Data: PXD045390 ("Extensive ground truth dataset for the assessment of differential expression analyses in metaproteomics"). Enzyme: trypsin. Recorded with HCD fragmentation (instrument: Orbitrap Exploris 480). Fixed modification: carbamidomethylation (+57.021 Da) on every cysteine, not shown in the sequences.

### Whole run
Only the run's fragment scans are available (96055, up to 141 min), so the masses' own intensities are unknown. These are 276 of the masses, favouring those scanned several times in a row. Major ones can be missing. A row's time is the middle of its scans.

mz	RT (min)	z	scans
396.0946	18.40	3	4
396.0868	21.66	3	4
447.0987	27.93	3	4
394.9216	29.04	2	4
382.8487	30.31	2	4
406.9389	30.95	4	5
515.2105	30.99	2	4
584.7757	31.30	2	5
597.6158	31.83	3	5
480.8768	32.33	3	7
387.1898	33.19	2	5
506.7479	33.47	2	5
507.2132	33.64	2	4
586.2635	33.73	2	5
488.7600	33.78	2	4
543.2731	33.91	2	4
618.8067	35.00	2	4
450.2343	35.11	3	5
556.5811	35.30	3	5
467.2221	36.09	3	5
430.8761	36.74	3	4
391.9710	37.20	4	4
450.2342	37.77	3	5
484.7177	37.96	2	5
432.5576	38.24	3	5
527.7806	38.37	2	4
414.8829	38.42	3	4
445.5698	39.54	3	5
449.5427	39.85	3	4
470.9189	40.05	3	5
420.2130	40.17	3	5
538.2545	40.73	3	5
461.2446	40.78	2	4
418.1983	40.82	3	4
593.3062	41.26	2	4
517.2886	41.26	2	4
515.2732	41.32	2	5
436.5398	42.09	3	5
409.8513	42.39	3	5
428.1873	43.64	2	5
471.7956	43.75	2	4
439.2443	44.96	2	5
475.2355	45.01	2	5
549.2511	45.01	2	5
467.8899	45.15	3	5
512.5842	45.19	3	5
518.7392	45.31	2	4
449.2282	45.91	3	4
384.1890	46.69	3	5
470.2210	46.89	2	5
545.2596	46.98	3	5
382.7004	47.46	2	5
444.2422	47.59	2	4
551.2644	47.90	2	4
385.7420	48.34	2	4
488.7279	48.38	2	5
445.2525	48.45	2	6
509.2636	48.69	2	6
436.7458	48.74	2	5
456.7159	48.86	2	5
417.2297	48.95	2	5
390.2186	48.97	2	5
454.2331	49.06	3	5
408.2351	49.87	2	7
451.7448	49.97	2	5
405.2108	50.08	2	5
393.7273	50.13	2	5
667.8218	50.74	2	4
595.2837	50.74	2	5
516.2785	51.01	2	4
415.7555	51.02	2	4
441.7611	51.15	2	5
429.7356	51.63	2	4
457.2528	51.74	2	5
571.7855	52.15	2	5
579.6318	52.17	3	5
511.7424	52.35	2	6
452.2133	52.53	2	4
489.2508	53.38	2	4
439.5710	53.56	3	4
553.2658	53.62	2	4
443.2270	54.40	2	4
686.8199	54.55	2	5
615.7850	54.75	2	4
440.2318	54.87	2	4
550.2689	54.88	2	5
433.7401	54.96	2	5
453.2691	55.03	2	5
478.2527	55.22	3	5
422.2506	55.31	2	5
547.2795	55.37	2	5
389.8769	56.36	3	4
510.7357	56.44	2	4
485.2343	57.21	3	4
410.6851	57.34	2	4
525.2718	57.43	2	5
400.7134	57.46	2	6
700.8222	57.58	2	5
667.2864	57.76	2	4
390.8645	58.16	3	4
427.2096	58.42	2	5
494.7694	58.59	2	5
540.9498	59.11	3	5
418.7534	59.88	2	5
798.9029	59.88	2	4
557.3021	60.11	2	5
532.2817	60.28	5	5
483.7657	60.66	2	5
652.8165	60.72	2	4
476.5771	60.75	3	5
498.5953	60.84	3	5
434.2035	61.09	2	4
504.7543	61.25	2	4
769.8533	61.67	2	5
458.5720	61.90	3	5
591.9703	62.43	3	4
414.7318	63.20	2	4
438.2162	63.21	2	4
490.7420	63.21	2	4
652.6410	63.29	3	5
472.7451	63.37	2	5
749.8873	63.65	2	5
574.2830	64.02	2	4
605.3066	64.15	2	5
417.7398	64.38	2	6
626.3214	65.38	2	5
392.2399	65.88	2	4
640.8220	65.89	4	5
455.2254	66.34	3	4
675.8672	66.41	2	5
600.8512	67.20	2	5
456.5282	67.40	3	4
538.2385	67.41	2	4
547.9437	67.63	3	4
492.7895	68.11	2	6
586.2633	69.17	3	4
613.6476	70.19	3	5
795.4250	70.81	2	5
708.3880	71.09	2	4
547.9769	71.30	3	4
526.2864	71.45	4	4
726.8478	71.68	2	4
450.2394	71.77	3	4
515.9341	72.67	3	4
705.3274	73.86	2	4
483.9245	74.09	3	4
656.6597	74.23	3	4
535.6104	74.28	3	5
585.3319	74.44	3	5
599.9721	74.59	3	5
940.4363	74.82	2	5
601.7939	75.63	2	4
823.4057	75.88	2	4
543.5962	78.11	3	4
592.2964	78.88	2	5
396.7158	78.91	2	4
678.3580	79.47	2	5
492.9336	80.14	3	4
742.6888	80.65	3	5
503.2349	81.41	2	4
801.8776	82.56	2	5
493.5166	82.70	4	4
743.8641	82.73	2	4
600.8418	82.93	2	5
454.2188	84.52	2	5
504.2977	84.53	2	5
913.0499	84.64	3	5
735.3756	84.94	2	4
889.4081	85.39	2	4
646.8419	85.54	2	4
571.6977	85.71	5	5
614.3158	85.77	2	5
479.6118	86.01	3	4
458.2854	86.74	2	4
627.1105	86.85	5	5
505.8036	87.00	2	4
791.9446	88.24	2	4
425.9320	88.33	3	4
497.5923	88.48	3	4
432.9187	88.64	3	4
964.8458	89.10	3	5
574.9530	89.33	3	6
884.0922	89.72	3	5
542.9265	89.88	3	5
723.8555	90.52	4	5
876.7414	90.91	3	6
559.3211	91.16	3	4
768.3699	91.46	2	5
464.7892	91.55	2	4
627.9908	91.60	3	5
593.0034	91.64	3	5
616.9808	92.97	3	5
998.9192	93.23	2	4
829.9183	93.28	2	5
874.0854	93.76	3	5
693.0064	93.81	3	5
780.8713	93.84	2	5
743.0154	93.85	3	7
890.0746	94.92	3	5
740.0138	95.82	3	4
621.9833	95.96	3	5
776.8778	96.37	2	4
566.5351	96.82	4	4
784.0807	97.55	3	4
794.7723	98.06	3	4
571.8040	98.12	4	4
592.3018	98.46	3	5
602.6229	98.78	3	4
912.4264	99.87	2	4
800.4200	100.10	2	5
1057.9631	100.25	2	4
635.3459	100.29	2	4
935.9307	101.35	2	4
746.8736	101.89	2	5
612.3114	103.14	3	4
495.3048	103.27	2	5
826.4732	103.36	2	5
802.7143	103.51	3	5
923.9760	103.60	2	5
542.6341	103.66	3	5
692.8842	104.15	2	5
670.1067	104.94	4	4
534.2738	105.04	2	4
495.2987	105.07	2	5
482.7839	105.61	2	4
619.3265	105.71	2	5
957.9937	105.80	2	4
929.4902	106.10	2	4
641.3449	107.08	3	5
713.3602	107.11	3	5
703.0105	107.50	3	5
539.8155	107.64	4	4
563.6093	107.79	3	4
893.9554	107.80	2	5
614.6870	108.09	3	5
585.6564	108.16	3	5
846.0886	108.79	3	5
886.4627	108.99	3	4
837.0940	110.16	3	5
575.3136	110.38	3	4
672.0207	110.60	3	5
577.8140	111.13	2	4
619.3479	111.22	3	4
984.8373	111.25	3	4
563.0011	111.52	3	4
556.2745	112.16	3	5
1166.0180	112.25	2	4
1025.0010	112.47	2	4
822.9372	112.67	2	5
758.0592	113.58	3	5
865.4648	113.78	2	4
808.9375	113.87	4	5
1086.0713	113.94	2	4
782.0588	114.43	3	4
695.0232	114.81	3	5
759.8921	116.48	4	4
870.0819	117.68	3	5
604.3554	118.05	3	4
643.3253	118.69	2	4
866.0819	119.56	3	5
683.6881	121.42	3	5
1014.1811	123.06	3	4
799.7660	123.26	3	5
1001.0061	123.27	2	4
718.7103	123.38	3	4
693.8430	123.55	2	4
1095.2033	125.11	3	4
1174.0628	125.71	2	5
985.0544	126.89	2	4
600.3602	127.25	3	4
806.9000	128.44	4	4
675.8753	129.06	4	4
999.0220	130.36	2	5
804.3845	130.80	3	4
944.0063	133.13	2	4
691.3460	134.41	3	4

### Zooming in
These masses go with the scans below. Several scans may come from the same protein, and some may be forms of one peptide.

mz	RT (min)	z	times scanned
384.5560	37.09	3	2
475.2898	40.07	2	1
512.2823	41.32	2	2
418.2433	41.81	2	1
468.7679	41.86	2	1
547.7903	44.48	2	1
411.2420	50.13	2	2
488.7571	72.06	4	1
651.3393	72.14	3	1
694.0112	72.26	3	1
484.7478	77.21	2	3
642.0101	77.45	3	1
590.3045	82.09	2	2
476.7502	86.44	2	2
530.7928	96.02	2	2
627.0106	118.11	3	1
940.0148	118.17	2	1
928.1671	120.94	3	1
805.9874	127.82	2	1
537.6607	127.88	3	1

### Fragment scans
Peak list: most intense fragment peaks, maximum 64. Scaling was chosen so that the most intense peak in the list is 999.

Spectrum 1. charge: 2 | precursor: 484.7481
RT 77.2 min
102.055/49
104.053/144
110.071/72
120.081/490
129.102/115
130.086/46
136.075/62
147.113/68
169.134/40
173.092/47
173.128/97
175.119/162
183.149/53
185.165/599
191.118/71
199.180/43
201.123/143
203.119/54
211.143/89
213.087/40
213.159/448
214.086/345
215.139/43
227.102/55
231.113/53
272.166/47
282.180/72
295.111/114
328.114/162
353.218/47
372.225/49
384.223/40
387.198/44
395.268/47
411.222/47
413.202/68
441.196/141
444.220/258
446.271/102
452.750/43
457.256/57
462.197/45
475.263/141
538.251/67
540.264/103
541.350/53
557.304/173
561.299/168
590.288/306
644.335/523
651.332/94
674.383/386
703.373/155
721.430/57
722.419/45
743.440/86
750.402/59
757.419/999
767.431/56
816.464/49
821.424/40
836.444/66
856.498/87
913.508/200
Candidates:
* FM(ox)IDALSR (0.99)
Assignments:
175.12 → y1
446.27 → y4
561.30 → y5
674.38 → y6
821.42 → y7
295.11 → b2
757.42 → y7-CH4SO
231.11 → b2-CH4SO
452.75 → precursor-CH4SO++
104.05 → M immonium
120.08 → F immonium
Probable second peptide in the scan: VPDDLPLIDGDRK/3 at m/z 484.93, with y1 147.11, y4 475.26, b5 540.26, y5 590.29, y6 703.37, b7 750.40, y8 913.51

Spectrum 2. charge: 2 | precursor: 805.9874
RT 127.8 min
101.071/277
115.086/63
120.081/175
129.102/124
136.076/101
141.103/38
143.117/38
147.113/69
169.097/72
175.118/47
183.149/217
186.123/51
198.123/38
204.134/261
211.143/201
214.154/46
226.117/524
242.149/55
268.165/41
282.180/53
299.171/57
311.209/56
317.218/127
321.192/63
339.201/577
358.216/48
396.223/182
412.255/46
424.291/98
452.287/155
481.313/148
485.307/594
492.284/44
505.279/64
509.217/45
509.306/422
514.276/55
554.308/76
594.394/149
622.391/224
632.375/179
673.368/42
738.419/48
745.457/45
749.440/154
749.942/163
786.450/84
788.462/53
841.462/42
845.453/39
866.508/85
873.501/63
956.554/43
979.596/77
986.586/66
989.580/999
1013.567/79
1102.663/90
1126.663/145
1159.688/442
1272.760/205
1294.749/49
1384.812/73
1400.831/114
Candidates:
* IPQIGLPFLFPAIGK (0.50)
* IPQIGIPFLFPAIGK (0.50)
Assignments, assuming the first:
147.11 → y1
204.13 → y2
317.22 → y3
485.31 → y5
632.38 → y6
745.46 → y7
989.58 → y9
1102.66 → y10
1159.69 → y11
1272.76 → y12
1400.83 → y13
749.44 → y14++
211.14 → b2
339.20 → b3
452.29 → b4
509.31 → b5
622.39 → b6
866.51 → b8
979.60 → b9
1126.66 → b10
1294.75 → b12
129.10 → y1-H2O
186.12 → y2-H2O
321.19 → b3-H2O
492.28 → b5-NH3
183.15 → a2
311.21 → a3
424.29 → a4
481.31 → a5
594.39 → a6
141.10 → PA-CO internal
169.10 → PA internal
198.12 → PQ-CO internal
214.15 → QI-CO internal
226.12 → PQ internal
242.15 → QI internal
268.17 → GLP internal
282.18 → PAI internal
299.17 → QIG internal
396.22 → PQIG internal
412.26 → QIGL internal
505.28 → PFLF internal
673.37 → PFLFPA internal
101.07 → Q immonium
120.08 → F immonium
749.94 → y14++ M+1

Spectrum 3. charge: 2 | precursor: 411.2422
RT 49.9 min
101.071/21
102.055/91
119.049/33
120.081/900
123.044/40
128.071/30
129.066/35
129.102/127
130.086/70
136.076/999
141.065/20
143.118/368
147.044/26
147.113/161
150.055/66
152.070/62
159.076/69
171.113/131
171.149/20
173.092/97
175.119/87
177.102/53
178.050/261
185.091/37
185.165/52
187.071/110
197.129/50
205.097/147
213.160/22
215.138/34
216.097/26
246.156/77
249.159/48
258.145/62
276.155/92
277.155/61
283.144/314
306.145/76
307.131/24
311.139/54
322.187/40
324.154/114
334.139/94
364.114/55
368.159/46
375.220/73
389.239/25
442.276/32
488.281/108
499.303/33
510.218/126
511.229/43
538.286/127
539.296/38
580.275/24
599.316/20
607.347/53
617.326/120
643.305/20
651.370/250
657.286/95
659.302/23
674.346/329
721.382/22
Candidates:
* AVIYVEK (0.99)
Assignments:
147.11 → y1
276.16 → y2
375.22 → y3
538.29 → y4
651.37 → y5
171.11 → b2
129.10 → y1-H2O
130.09 → y1-NH3
258.15 → y2-H2O
143.12 → a2
102.06 → E immonium
136.08 → Y immonium

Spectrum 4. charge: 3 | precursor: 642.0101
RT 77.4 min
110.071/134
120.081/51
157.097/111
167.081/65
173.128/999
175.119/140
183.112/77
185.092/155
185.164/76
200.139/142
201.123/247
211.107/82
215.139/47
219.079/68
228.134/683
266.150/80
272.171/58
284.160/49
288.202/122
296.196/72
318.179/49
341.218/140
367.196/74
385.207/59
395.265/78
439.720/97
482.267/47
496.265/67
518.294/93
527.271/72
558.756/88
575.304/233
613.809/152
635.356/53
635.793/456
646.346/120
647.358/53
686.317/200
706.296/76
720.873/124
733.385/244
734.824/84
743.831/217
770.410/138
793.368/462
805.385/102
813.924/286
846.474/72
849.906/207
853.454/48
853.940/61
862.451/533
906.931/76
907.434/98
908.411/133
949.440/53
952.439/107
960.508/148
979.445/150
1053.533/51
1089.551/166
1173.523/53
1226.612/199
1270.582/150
Candidates:
* SLPSVTIHENLSQTEIR (0.99)
Assignments:
175.12 → y1
288.20 → y2
518.29 → y4
646.35 → y5
733.39 → y6
367.20 → y6++
846.47 → y7
960.51 → y8
1089.55 → y9
1226.61 → y10
613.81 → y10++
720.87 → y12++
770.41 → y13++
813.92 → y14++
862.45 → y15++
575.30 → y15+++
201.12 → b2
385.21 → b4
853.45 → y15-H2O++
853.94 → y15-NH3++
183.11 → b2-H2O
173.13 → a2
157.10 → PS-CO internal
167.08 → PS-H2O internal
185.09 → PS internal
200.14 → NL-CO internal
215.14 → TI internal
228.13 → NL internal
266.15 → PSV-H2O internal
284.16 → PSV internal
110.07 → H immonium

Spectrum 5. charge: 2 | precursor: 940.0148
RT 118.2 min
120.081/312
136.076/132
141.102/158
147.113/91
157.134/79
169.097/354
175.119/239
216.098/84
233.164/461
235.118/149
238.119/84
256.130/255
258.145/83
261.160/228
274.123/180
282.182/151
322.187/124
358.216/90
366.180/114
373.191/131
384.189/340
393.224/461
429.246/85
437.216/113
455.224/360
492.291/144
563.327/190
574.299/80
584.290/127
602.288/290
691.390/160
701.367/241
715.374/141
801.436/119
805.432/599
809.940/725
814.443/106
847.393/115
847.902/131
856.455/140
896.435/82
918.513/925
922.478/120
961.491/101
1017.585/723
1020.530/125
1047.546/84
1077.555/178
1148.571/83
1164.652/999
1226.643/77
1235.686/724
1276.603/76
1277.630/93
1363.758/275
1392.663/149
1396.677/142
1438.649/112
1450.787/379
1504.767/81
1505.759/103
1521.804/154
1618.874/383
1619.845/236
Candidates:
* FLPASQAFVLNQAVAFR (0.99)
Assignments:
175.12 → y1
322.19 → y2
393.22 → y3
492.29 → y4
563.33 → y5
691.39 → y6
805.43 → y7
918.51 → y8
1017.59 → y9
1164.65 → y10
1235.69 → y11
1363.76 → y12
1450.79 → y13
1521.80 → y14
1618.87 → y15
809.94 → y15++
261.16 → b2
358.22 → b3
429.25 → b4
715.37 → b7
801.44 → y15-NH3++
233.16 → a2
141.10 → PA-CO internal
169.10 → PA internal
216.10 → SQ internal
238.12 → PAS-H2O internal
256.13 → PAS internal
282.18 → LPA internal
384.19 → PASQ internal
455.22 → PASQA internal
120.08 → F immonium

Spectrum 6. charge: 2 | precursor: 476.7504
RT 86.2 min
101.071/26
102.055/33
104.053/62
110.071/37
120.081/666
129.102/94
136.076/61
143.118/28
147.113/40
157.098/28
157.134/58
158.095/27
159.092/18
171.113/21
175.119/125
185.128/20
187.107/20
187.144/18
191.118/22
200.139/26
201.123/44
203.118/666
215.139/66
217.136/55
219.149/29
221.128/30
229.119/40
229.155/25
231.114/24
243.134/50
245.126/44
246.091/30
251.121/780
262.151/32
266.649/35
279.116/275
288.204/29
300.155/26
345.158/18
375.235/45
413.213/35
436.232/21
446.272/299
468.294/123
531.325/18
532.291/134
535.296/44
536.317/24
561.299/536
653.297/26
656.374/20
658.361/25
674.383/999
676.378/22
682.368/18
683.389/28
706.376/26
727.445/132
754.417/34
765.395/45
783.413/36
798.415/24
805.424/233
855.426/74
Compared with scan 1, the neutral mass is about 16.00 Da lighter. The peaks in common include that scan's y1, y4, y5 and y6. Shifted by that mass: scan 1's b2 to 279.12, y7 to 805.42.
Candidates:
* FMIDALSR (0.99)
Assignments:
175.12 → y1
262.15 → y2
375.24 → y3
446.27 → y4
561.30 → y5
674.38 → y6
805.42 → y7
279.12 → b2
158.10 → y1-NH3
245.13 → y2-NH3
656.37 → y6-H2O
251.12 → a2
157.13 → AL-CO internal
185.13 → AL internal
201.12 → LS internal
229.12 → ID internal
300.16 → IDA internal
104.05 → M immonium
120.08 → F immonium

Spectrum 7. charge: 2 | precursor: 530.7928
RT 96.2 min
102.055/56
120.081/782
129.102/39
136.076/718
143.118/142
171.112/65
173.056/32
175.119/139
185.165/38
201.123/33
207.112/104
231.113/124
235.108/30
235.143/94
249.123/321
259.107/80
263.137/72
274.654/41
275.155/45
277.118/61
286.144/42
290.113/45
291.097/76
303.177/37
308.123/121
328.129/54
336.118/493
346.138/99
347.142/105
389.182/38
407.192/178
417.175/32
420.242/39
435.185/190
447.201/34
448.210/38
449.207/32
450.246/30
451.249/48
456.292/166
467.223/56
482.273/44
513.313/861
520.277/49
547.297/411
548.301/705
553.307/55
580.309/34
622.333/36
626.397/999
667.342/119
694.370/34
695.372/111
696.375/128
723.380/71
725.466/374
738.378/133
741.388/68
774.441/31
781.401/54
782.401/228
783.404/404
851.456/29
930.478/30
Candidates:
* N(deam)GYVIGPLAR (0.98)
Assignments:
175.12 → y1
456.29 → y4
513.31 → y5
626.40 → y6
725.47 → y7
173.06 → b2
336.12 → b3
435.19 → b4
417.18 → b4-H2O
308.12 → a3
407.19 → a4
143.12 → IG-CO internal
171.11 → IG internal
235.14 → YV-CO internal
263.14 → YV internal
136.08 → Y immonium

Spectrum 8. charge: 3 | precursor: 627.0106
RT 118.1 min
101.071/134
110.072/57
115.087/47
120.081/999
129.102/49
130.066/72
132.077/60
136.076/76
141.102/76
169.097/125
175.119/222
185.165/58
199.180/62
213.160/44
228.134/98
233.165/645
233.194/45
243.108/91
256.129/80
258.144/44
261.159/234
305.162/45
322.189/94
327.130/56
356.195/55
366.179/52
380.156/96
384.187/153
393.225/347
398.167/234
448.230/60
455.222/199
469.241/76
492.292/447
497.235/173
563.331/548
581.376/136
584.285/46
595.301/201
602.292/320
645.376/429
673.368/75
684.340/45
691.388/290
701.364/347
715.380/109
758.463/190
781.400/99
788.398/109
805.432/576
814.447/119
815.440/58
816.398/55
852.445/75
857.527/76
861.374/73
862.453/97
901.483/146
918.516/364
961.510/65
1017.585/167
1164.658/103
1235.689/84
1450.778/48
The same neutral mass as scan 5, in a different charge state and at about the same time. Shared peaks include that scan's y5, y6, y7, y8, y9, y10, y11 and y13.
Candidates:
* FLPASQAFVLNQAVAFR (0.99)
Assignments:
175.12 → y1
322.19 → y2
393.23 → y3
492.29 → y4
563.33 → y5
691.39 → y6
805.43 → y7
918.52 → y8
1017.59 → y9
1164.66 → y10
1235.69 → y11
1450.78 → y13
261.16 → b2
715.38 → b7
862.45 → b8
961.51 → b9
305.16 → y2-NH3
788.40 → y7-NH3
901.48 → y8-NH3
233.17 → a2
141.10 → PA-CO internal
169.10 → PA internal
185.17 → VL-CO internal
213.16 → VL internal
228.13 → LN internal
243.11 → NQ internal
256.13 → PAS internal
356.20 → LNQ internal
384.19 → PASQ internal
455.22 → PASQA internal
602.29 → PASQAF internal
101.07 → Q immonium
120.08 → F immonium

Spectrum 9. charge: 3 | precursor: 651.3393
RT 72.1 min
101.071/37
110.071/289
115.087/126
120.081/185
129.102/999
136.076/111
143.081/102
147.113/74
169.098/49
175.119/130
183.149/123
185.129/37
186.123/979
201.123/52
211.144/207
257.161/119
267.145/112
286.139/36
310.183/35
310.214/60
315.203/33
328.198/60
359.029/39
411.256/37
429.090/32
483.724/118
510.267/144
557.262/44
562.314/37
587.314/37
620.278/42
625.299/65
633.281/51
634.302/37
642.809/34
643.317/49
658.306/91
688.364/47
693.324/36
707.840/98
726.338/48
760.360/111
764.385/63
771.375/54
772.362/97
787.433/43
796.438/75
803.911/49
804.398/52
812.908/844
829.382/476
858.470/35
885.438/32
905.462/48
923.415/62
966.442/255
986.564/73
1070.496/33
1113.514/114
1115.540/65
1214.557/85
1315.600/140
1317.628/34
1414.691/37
Candidates:
* AAGKPLVTTFHGFDATYR (0.99)
Assignments:
175.12 → y1
510.27 → y4
625.30 → y5
772.36 → y6
829.38 → y7
966.44 → y8
483.72 → y8++
1113.51 → y9
557.26 → y9++
1214.56 → y10
1315.60 → y11
658.31 → y11++
707.84 → y12++
764.39 → y13++
812.91 → y14++
905.46 → y16++
143.08 → b2
328.20 → b4
986.56 → b10
562.31 → b11++
803.91 → y14-H2O++
804.40 → y14-NH3++
115.09 → a2
183.15 → PL-CO internal
186.12 → GK internal
201.12 → VT internal
211.14 → PL internal
257.16 → AGK internal
310.21 → PLV internal
411.26 → PLVT internal
110.07 → H immonium
120.08 → F immonium
136.08 → Y immonium

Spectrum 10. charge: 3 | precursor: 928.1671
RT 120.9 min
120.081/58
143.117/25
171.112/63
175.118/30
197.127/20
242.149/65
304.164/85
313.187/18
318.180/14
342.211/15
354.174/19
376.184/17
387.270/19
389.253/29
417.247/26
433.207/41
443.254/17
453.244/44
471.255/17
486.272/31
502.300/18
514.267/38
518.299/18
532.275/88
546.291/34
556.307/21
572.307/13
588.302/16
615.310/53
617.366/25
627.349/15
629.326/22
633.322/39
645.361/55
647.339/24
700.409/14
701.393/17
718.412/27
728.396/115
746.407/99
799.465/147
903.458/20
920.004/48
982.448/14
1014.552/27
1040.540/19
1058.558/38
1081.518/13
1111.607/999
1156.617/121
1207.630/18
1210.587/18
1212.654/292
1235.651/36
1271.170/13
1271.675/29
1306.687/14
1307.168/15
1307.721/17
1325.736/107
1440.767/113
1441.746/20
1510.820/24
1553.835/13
Candidates:
* VAAAGTPVEFVMVGQGPLKEEIEALAR (0.90)
Assignments:
175.12 → y1
1325.74 → y12
1510.82 → y14
1058.56 → y19++
1156.62 → y21++
1235.65 → y23++
1271.17 → y24++
1306.69 → y25++
171.11 → b2
242.15 → b3
313.19 → b4
471.26 → b6
342.21 → y3-NH3
1307.72 → y12-H2O
453.24 → b6-H2O
143.12 → a2
376.18 → VEF internal
572.31 → PVEFV internal
120.08 → F immonium
1271.68 → y24++ M+1
Probable second peptide in the scan: VGFLDLTPSQPTVDVLR/2 at m/z 929.01, with b3 304.16, y3 387.27, b4 417.25, y4 502.30, b5 532.28, b6 645.36, b7 746.41, y7 799.47, y9 1014.55, y10 1111.61, y11 1212.65, y13 1440.77

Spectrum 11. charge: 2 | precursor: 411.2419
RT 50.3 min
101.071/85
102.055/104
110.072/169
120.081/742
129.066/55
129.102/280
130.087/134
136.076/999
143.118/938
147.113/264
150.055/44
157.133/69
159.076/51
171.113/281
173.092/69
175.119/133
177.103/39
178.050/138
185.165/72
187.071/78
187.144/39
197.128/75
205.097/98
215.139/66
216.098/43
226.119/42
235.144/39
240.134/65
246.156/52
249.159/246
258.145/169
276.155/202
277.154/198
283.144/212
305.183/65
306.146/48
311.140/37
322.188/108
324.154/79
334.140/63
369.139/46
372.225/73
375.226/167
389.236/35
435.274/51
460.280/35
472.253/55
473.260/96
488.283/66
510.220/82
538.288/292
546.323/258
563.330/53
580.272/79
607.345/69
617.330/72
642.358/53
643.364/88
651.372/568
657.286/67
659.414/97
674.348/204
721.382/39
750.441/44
The same precursor as scan 3 and at about the same time. Recurring here: that scan's b2, y1, y2, y3, y4 and y5.
Candidates:
* AVIYVEK (0.99)
Assignments:
147.11 → y1
276.16 → y2
375.23 → y3
538.29 → y4
651.37 → y5
750.44 → y6
171.11 → b2
129.10 → y1-H2O
130.09 → y1-NH3
258.15 → y2-H2O
143.12 → a2
249.16 → IY-CO internal
277.15 → IY internal
102.06 → E immonium
136.08 → Y immonium

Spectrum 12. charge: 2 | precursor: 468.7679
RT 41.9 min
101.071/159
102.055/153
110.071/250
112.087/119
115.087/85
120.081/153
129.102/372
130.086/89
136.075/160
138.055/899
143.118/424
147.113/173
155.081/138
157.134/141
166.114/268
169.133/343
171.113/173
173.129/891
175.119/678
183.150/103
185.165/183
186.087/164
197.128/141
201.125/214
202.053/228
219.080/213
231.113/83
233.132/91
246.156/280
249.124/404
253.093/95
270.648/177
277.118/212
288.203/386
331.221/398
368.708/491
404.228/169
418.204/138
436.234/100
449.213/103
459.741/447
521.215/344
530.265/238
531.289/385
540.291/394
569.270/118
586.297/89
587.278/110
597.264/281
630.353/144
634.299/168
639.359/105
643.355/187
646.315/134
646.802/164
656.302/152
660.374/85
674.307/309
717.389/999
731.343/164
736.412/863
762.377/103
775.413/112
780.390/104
Candidates:
* TVPVHDIR (0.98)
Assignments:
175.12 → y1
288.20 → y2
540.29 → y4
270.65 → y4++
639.36 → y5
736.41 → y6
368.71 → y6++
201.13 → b2
173.13 → a2
449.21 → PVHD internal
110.07 → H immonium
112.09 → R-NH3 immonium

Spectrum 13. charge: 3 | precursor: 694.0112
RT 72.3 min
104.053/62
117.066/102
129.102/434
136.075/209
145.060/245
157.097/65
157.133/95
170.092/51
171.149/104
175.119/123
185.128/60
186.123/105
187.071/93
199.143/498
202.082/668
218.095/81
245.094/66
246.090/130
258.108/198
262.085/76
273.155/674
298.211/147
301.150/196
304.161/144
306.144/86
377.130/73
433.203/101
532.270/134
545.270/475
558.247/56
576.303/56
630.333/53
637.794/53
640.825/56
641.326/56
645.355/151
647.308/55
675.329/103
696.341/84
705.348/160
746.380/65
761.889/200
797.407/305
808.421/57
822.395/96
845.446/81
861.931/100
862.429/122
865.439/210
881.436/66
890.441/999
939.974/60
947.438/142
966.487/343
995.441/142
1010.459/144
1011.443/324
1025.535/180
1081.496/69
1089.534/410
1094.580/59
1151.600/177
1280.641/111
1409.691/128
Candidates:
* SGGVGEAIEEGKTGYLVEER (0.99)
Assignments:
175.12 → y1
304.16 → y2
433.20 → y3
532.27 → y4
645.36 → y5
808.42 → y6
865.44 → y7
966.49 → y8
1094.58 → y9
1151.60 → y10
576.30 → y10++
1280.64 → y11
640.83 → y11++
1409.69 → y12
705.35 → y12++
761.89 → y13++
797.41 → y14++
861.93 → y15++
890.44 → y16++
939.97 → y17++
145.06 → b2
202.08 → b3
301.15 → b4
558.25 → b7
696.34 → y12-H2O++
881.44 → y16-H2O++
117.07 → a2
273.16 → a4
129.10 → GV-CO internal
157.10 → GV internal
157.13 → AI-CO internal
185.13 → AI internal
186.12 → GK internal
187.07 → GE internal
258.11 → GEA internal
136.08 → Y immonium
641.33 → y11++ M+1
862.43 → y15++ M+1
Probable second peptide in the scan: AAYAGMFGPTTGDK/2 at m/z 693.82, with b3 306.14, y7 675.33, y8 822.40, y10 1010.46, y11 1081.50

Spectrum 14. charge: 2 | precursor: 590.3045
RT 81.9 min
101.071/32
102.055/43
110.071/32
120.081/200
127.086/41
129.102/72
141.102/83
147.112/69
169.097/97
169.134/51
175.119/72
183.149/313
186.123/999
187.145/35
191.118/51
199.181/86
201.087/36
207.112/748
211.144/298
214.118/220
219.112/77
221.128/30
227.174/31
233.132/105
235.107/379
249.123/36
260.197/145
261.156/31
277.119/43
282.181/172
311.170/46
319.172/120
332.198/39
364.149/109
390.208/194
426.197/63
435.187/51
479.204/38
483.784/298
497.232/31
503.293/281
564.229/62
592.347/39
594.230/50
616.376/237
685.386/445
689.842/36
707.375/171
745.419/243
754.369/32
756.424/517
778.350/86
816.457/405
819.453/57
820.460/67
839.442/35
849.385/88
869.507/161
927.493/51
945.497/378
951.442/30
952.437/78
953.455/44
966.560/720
Candidates:
* SFEAEILAGSR (0.99)
Assignments:
175.12 → y1
319.17 → y3
390.21 → y4
503.29 → y5
616.38 → y6
745.42 → y7
816.46 → y8
945.50 → y9
235.11 → b2
364.15 → b3
435.19 → b4
564.23 → b5
927.49 → y9-H2O
207.11 → a2
102.06 → E immonium
120.08 → F immonium
Probable second peptide in the scan: NVPLAPNVDLK/2 at m/z 590.34, with y1 147.11, b2 214.12, y2 260.20, b3 311.17, b6 592.35, y6 685.39, y7 756.42, y8 869.51, y9 966.56

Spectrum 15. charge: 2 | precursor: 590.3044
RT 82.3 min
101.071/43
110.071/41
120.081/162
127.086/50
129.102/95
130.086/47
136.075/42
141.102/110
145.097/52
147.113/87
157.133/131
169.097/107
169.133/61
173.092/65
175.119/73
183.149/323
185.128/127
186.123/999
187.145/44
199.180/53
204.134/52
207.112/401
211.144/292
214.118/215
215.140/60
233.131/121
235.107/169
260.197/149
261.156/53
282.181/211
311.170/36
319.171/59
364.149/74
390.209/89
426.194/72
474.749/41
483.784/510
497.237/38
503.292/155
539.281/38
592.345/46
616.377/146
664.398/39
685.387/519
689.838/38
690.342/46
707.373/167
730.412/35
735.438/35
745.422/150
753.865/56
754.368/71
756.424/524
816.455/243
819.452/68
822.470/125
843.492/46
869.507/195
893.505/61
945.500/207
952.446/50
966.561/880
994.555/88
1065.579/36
Same precursor as scan 14 and at about the same time. Recurring here: that scan's y1, y3, y4, y5, y6, y7, y8 and y9.
Candidates:
* SFEAEILAGSR (0.99)
Assignments:
175.12 → y1
319.17 → y3
390.21 → y4
503.29 → y5
616.38 → y6
745.42 → y7
816.46 → y8
945.50 → y9
235.11 → b2
364.15 → b3
207.11 → a2
120.08 → F immonium
Probable second peptide in the scan: NVPLAPNVDLK/2 at m/z 590.34, with y1 147.11, b2 214.12, y2 260.20, b3 311.17, b6 592.35, y6 685.39, y7 756.42, y8 869.51, y9 966.56

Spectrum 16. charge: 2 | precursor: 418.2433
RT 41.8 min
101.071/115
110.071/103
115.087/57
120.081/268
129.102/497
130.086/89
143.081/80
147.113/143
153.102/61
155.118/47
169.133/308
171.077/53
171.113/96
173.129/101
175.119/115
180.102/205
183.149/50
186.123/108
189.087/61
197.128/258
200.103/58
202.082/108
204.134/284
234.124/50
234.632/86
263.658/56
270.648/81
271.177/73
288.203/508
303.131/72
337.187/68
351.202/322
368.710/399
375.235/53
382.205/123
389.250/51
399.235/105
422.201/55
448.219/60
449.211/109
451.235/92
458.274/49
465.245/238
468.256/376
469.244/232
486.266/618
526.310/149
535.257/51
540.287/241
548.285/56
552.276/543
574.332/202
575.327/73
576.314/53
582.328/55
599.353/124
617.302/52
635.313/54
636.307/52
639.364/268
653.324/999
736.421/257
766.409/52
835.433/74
Relative to scan 12, this peptide measures about 101.05 Da lighter. Recurring here: scan 12's y1, y2, y4, y4++, y5, y6 and y6++.
Candidates:
* VPVHDIR (0.95)
Assignments:
175.12 → y1
288.20 → y2
540.29 → y4
270.65 → y4++
639.36 → y5
736.42 → y6
368.71 → y6++
197.13 → b2
548.29 → b5
271.18 → y2-NH3
169.13 → a2
465.25 → VHDI internal
110.07 → H immonium

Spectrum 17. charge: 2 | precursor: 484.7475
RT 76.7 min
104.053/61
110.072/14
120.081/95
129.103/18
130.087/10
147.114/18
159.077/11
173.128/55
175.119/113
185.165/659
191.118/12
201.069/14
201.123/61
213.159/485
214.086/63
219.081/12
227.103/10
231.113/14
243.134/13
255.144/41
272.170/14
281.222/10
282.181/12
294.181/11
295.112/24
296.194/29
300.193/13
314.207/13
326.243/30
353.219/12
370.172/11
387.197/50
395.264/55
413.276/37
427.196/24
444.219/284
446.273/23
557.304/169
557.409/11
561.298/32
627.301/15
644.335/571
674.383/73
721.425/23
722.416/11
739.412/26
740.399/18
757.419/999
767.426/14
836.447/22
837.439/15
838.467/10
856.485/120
The same precursor as scan 1 and at about the same time. The peaks in common include that scan's b2, y1, y4, y5 and y6.
Candidates:
* FM(ox)IDALSR (0.90)
Assignments:
175.12 → y1
446.27 → y4
561.30 → y5
674.38 → y6
295.11 → b2
231.11 → b2-CH4SO
104.05 → M immonium
120.08 → F immonium
Probable second peptide in the scan: IVISLGPDR/2 at m/z 485.29, with b2 213.16, b3 326.24, y3 387.20, b4 413.28, y4 444.22, y5 557.30, y6 644.34, y7 757.42, y8 856.49

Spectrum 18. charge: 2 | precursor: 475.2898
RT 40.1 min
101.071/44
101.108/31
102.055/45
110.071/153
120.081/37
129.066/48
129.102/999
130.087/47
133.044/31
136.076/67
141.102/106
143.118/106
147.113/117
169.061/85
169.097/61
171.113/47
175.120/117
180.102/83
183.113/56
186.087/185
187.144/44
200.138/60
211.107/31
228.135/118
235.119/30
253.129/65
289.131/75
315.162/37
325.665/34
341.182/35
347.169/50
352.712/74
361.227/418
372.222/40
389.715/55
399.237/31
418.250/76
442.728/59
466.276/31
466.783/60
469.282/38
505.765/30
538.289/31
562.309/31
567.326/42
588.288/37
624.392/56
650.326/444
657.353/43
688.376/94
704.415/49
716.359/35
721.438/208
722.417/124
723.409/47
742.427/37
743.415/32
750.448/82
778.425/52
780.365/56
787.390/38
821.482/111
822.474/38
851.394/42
Against scan 11, this peptide measures about 128.10 Da heavier. The peaks in common include that scan's y1, y4 and y6.
Candidates:
* KAVIYVEK (0.90)
Assignments:
147.11 → y1
538.29 → y4
750.45 → y6
821.48 → y7
200.14 → b2
129.10 → y1-H2O
130.09 → y1-NH3
183.11 → b2-NH3
101.11 → a1
466.28 → precursor-H2O++
466.78 → precursor-NH3++
102.06 → E immonium
136.08 → Y immonium

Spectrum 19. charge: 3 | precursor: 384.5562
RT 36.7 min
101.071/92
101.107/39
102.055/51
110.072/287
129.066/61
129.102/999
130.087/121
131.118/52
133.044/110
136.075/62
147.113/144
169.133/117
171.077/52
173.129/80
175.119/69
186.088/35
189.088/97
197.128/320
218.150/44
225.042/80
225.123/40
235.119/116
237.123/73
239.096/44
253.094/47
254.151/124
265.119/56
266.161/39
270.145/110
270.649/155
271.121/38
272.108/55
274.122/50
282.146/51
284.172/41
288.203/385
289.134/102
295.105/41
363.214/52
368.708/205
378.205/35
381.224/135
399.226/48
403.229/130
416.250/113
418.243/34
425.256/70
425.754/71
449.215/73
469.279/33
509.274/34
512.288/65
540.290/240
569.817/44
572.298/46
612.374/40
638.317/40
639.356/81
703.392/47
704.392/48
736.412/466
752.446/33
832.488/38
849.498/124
Against scan 12, the neutral mass is about 215.13 Da heavier. The peaks in common include that scan's y1, y2, y4, y4++, y5, y6 and y6++. Moved by the same mass: that scan's b2 to 416.25 (b4 here).
Candidates:
* KSTVPVHDIR (0.99)
Assignments:
175.12 → y1
288.20 → y2
403.23 → y3
540.29 → y4
270.65 → y4++
639.36 → y5
736.41 → y6
368.71 → y6++
418.24 → y7++
512.29 → y9++
416.25 → b4
612.37 → b6
399.23 → b4-NH3
101.11 → a1
449.22 → PVHD internal
110.07 → H immonium

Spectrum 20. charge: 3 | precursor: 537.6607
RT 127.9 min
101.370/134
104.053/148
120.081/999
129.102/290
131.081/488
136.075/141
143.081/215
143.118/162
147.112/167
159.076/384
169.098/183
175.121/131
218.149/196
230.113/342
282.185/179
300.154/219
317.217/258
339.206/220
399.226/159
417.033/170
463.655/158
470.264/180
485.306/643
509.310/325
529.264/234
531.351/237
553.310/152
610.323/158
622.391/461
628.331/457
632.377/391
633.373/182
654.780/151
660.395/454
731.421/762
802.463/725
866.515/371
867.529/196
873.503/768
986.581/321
Candidates:
* IPQIGLPFLFPAIGK (0.50)
* IPQIGIPFLFPAIGK (0.50)
Assignments, assuming the first:
147.11 → y1
317.22 → y3
485.31 → y5
632.38 → y6
339.21 → b3
509.31 → b5
622.39 → b6
866.52 → b8
129.10 → y1-H2O
120.08 → F immonium
Probable second peptide in the scan: SAAVDLAIAAAETVLAK/3 at m/z 538.64, with b2 159.08, y2 218.15, b3 230.11, y5 531.35, b7 628.33, y6 660.40, y8 802.46, y9 873.50, y10 986.58

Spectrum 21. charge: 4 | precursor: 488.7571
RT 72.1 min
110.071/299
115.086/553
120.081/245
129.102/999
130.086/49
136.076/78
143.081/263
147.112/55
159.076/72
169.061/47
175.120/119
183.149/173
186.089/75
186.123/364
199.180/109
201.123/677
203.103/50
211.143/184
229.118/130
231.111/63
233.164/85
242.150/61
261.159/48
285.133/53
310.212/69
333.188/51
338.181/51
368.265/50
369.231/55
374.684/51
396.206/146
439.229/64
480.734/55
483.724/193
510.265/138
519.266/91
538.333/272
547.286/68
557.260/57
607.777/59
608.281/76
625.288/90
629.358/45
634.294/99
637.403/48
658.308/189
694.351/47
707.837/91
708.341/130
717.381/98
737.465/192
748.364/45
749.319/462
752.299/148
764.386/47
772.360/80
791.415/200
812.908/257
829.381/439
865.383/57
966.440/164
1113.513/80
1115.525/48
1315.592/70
Same neutral mass as scan 9, in a different charge state and at about the same time. The peaks in common include that scan's y8++, y9, y9++, y11, y11++, y12++, y13++ and y14++.
Candidates:
* AAGKPLVTTFHGFDATYR (0.99)
Assignments:
175.12 → y1
338.18 → y2
439.23 → y3
510.27 → y4
625.29 → y5
772.36 → y6
829.38 → y7
966.44 → y8
483.72 → y8++
1113.51 → y9
557.26 → y9++
607.78 → y10++
1315.59 → y11
658.31 → y11++
707.84 → y12++
764.39 → y13++
812.91 → y14++
143.08 → b2
538.33 → b6
637.40 → b7
261.16 → b6-NH3++
115.09 → a2
183.15 → PL-CO internal
186.12 → GK internal
201.12 → VT internal
203.10 → TT internal
211.14 → PL internal
285.13 → FH internal
310.21 → PLV internal
110.07 → H immonium
120.08 → F immonium
136.08 → Y immonium
608.28 → y10++ M+1
708.34 → y12++ M+1

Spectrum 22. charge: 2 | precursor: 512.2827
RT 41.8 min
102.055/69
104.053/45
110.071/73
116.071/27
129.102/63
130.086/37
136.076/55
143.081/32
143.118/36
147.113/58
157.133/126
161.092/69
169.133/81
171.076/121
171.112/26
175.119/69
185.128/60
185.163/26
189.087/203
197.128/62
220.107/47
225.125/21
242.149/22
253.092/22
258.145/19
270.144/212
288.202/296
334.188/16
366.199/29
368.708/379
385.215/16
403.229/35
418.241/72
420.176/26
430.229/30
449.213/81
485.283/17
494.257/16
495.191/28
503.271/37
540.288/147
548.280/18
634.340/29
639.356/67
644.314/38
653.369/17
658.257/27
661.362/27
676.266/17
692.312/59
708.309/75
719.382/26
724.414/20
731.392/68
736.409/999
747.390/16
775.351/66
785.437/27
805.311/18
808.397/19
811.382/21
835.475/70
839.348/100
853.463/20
Compared with scan 12, this peptide measures about 87.03 Da heavier. The peaks in common include scan 12's y1, y2, y4, y5, y6 and y6++.
Candidates:
* STVPVHDIR (0.99)
Assignments:
175.12 → y1
288.20 → y2
403.23 → y3
540.29 → y4
639.36 → y5
736.41 → y6
368.71 → y6++
835.48 → y7
418.24 → y7++
189.09 → b2
719.38 → y6-NH3
171.08 → b2-H2O
270.14 → b3-H2O
161.09 → a2
169.13 → VP-CO internal
197.13 → VP internal
253.09 → HD internal
334.19 → PVH internal
449.21 → PVHD internal
110.07 → H immonium

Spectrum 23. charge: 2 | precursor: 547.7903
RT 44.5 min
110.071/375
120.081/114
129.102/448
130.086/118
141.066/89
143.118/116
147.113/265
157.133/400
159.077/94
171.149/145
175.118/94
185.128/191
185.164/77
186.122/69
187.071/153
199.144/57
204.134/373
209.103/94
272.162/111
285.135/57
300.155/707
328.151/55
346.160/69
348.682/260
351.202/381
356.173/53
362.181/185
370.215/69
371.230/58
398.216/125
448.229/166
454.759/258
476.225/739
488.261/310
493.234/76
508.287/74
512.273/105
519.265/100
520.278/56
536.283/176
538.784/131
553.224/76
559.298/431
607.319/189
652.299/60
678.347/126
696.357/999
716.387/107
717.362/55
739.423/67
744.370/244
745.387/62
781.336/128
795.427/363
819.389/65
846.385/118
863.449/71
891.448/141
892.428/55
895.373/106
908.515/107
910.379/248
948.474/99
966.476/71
Candidates:
* ADLVHAHFGK (0.99)
Assignments:
147.11 → y1
204.13 → y2
351.20 → y3
488.26 → y4
559.30 → y5
696.36 → y6
348.68 → y6++
795.43 → y7
398.22 → y7++
908.52 → y8
454.76 → y8++
512.27 → y9++
187.07 → b2
300.16 → b3
536.28 → b5
607.32 → b6
744.37 → b7
891.45 → b8
948.47 → b9
129.10 → y1-H2O
130.09 → y1-NH3
186.12 → y2-H2O
159.08 → a2
272.16 → a3
508.29 → a5
716.39 → a7
863.45 → a8
538.78 → precursor-H2O++
209.10 → HA internal
285.14 → HF internal
346.16 → HAH internal
356.17 → AHF internal
493.23 → HAHF internal
110.07 → H immonium
120.08 → F immonium

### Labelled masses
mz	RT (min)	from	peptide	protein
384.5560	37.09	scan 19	KSTVPVHDIR	pssS
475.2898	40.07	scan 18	KAVIYVEK	pssS
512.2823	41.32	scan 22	STVPVHDIR	pssS
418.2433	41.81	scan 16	VPVHDIR	pssS
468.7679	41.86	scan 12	TVPVHDIR	pssS
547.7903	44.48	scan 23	ADLVHAHFGK	pssS
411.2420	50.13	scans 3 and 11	AVIYVEK	pssS
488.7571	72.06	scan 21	AAGKPLVTTFHGFDATYR	pssS
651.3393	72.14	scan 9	AAGKPLVTTFHGFDATYR	pssS
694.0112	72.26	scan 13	SGGVGEAIEEGKTGYLVEER	pssS
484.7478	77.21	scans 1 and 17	FM(ox)IDALSR	pssS
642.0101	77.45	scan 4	SLPSVTIHENLSQTEIR	pssS
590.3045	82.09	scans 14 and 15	SFEAEILAGSR	pssS
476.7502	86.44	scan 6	FMIDALSR	pssS
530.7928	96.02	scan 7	N(deam)GYVIGPLAR	pssS
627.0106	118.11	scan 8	FLPASQAFVLNQAVAFR	pssS
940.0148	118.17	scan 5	FLPASQAFVLNQAVAFR	pssS
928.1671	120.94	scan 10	VAAAGTPVEFVMVGQGPLKEEIEALAR	pssS
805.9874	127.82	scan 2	IPQIGLPFLFPAIGK (I or L uncertain)	pssS
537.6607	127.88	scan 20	IPQIGLPFLFPAIGK (I or L uncertain)	pssS

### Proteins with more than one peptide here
- Scans 1, 2, 3, 4, 5, 6, 7, 8, 9, 10, 11, 12, 13, 14, 15, 16, 17, 18, 19, 20, 21, 22 and 23: 16 peptides of Glycosyl transferase (pssS, Q1MD46, Rhizobium johnstonii). These scans cover residues 3-38, 46-55, 69-121, 209-243, 245-261 and 304-323 of its 383 residues.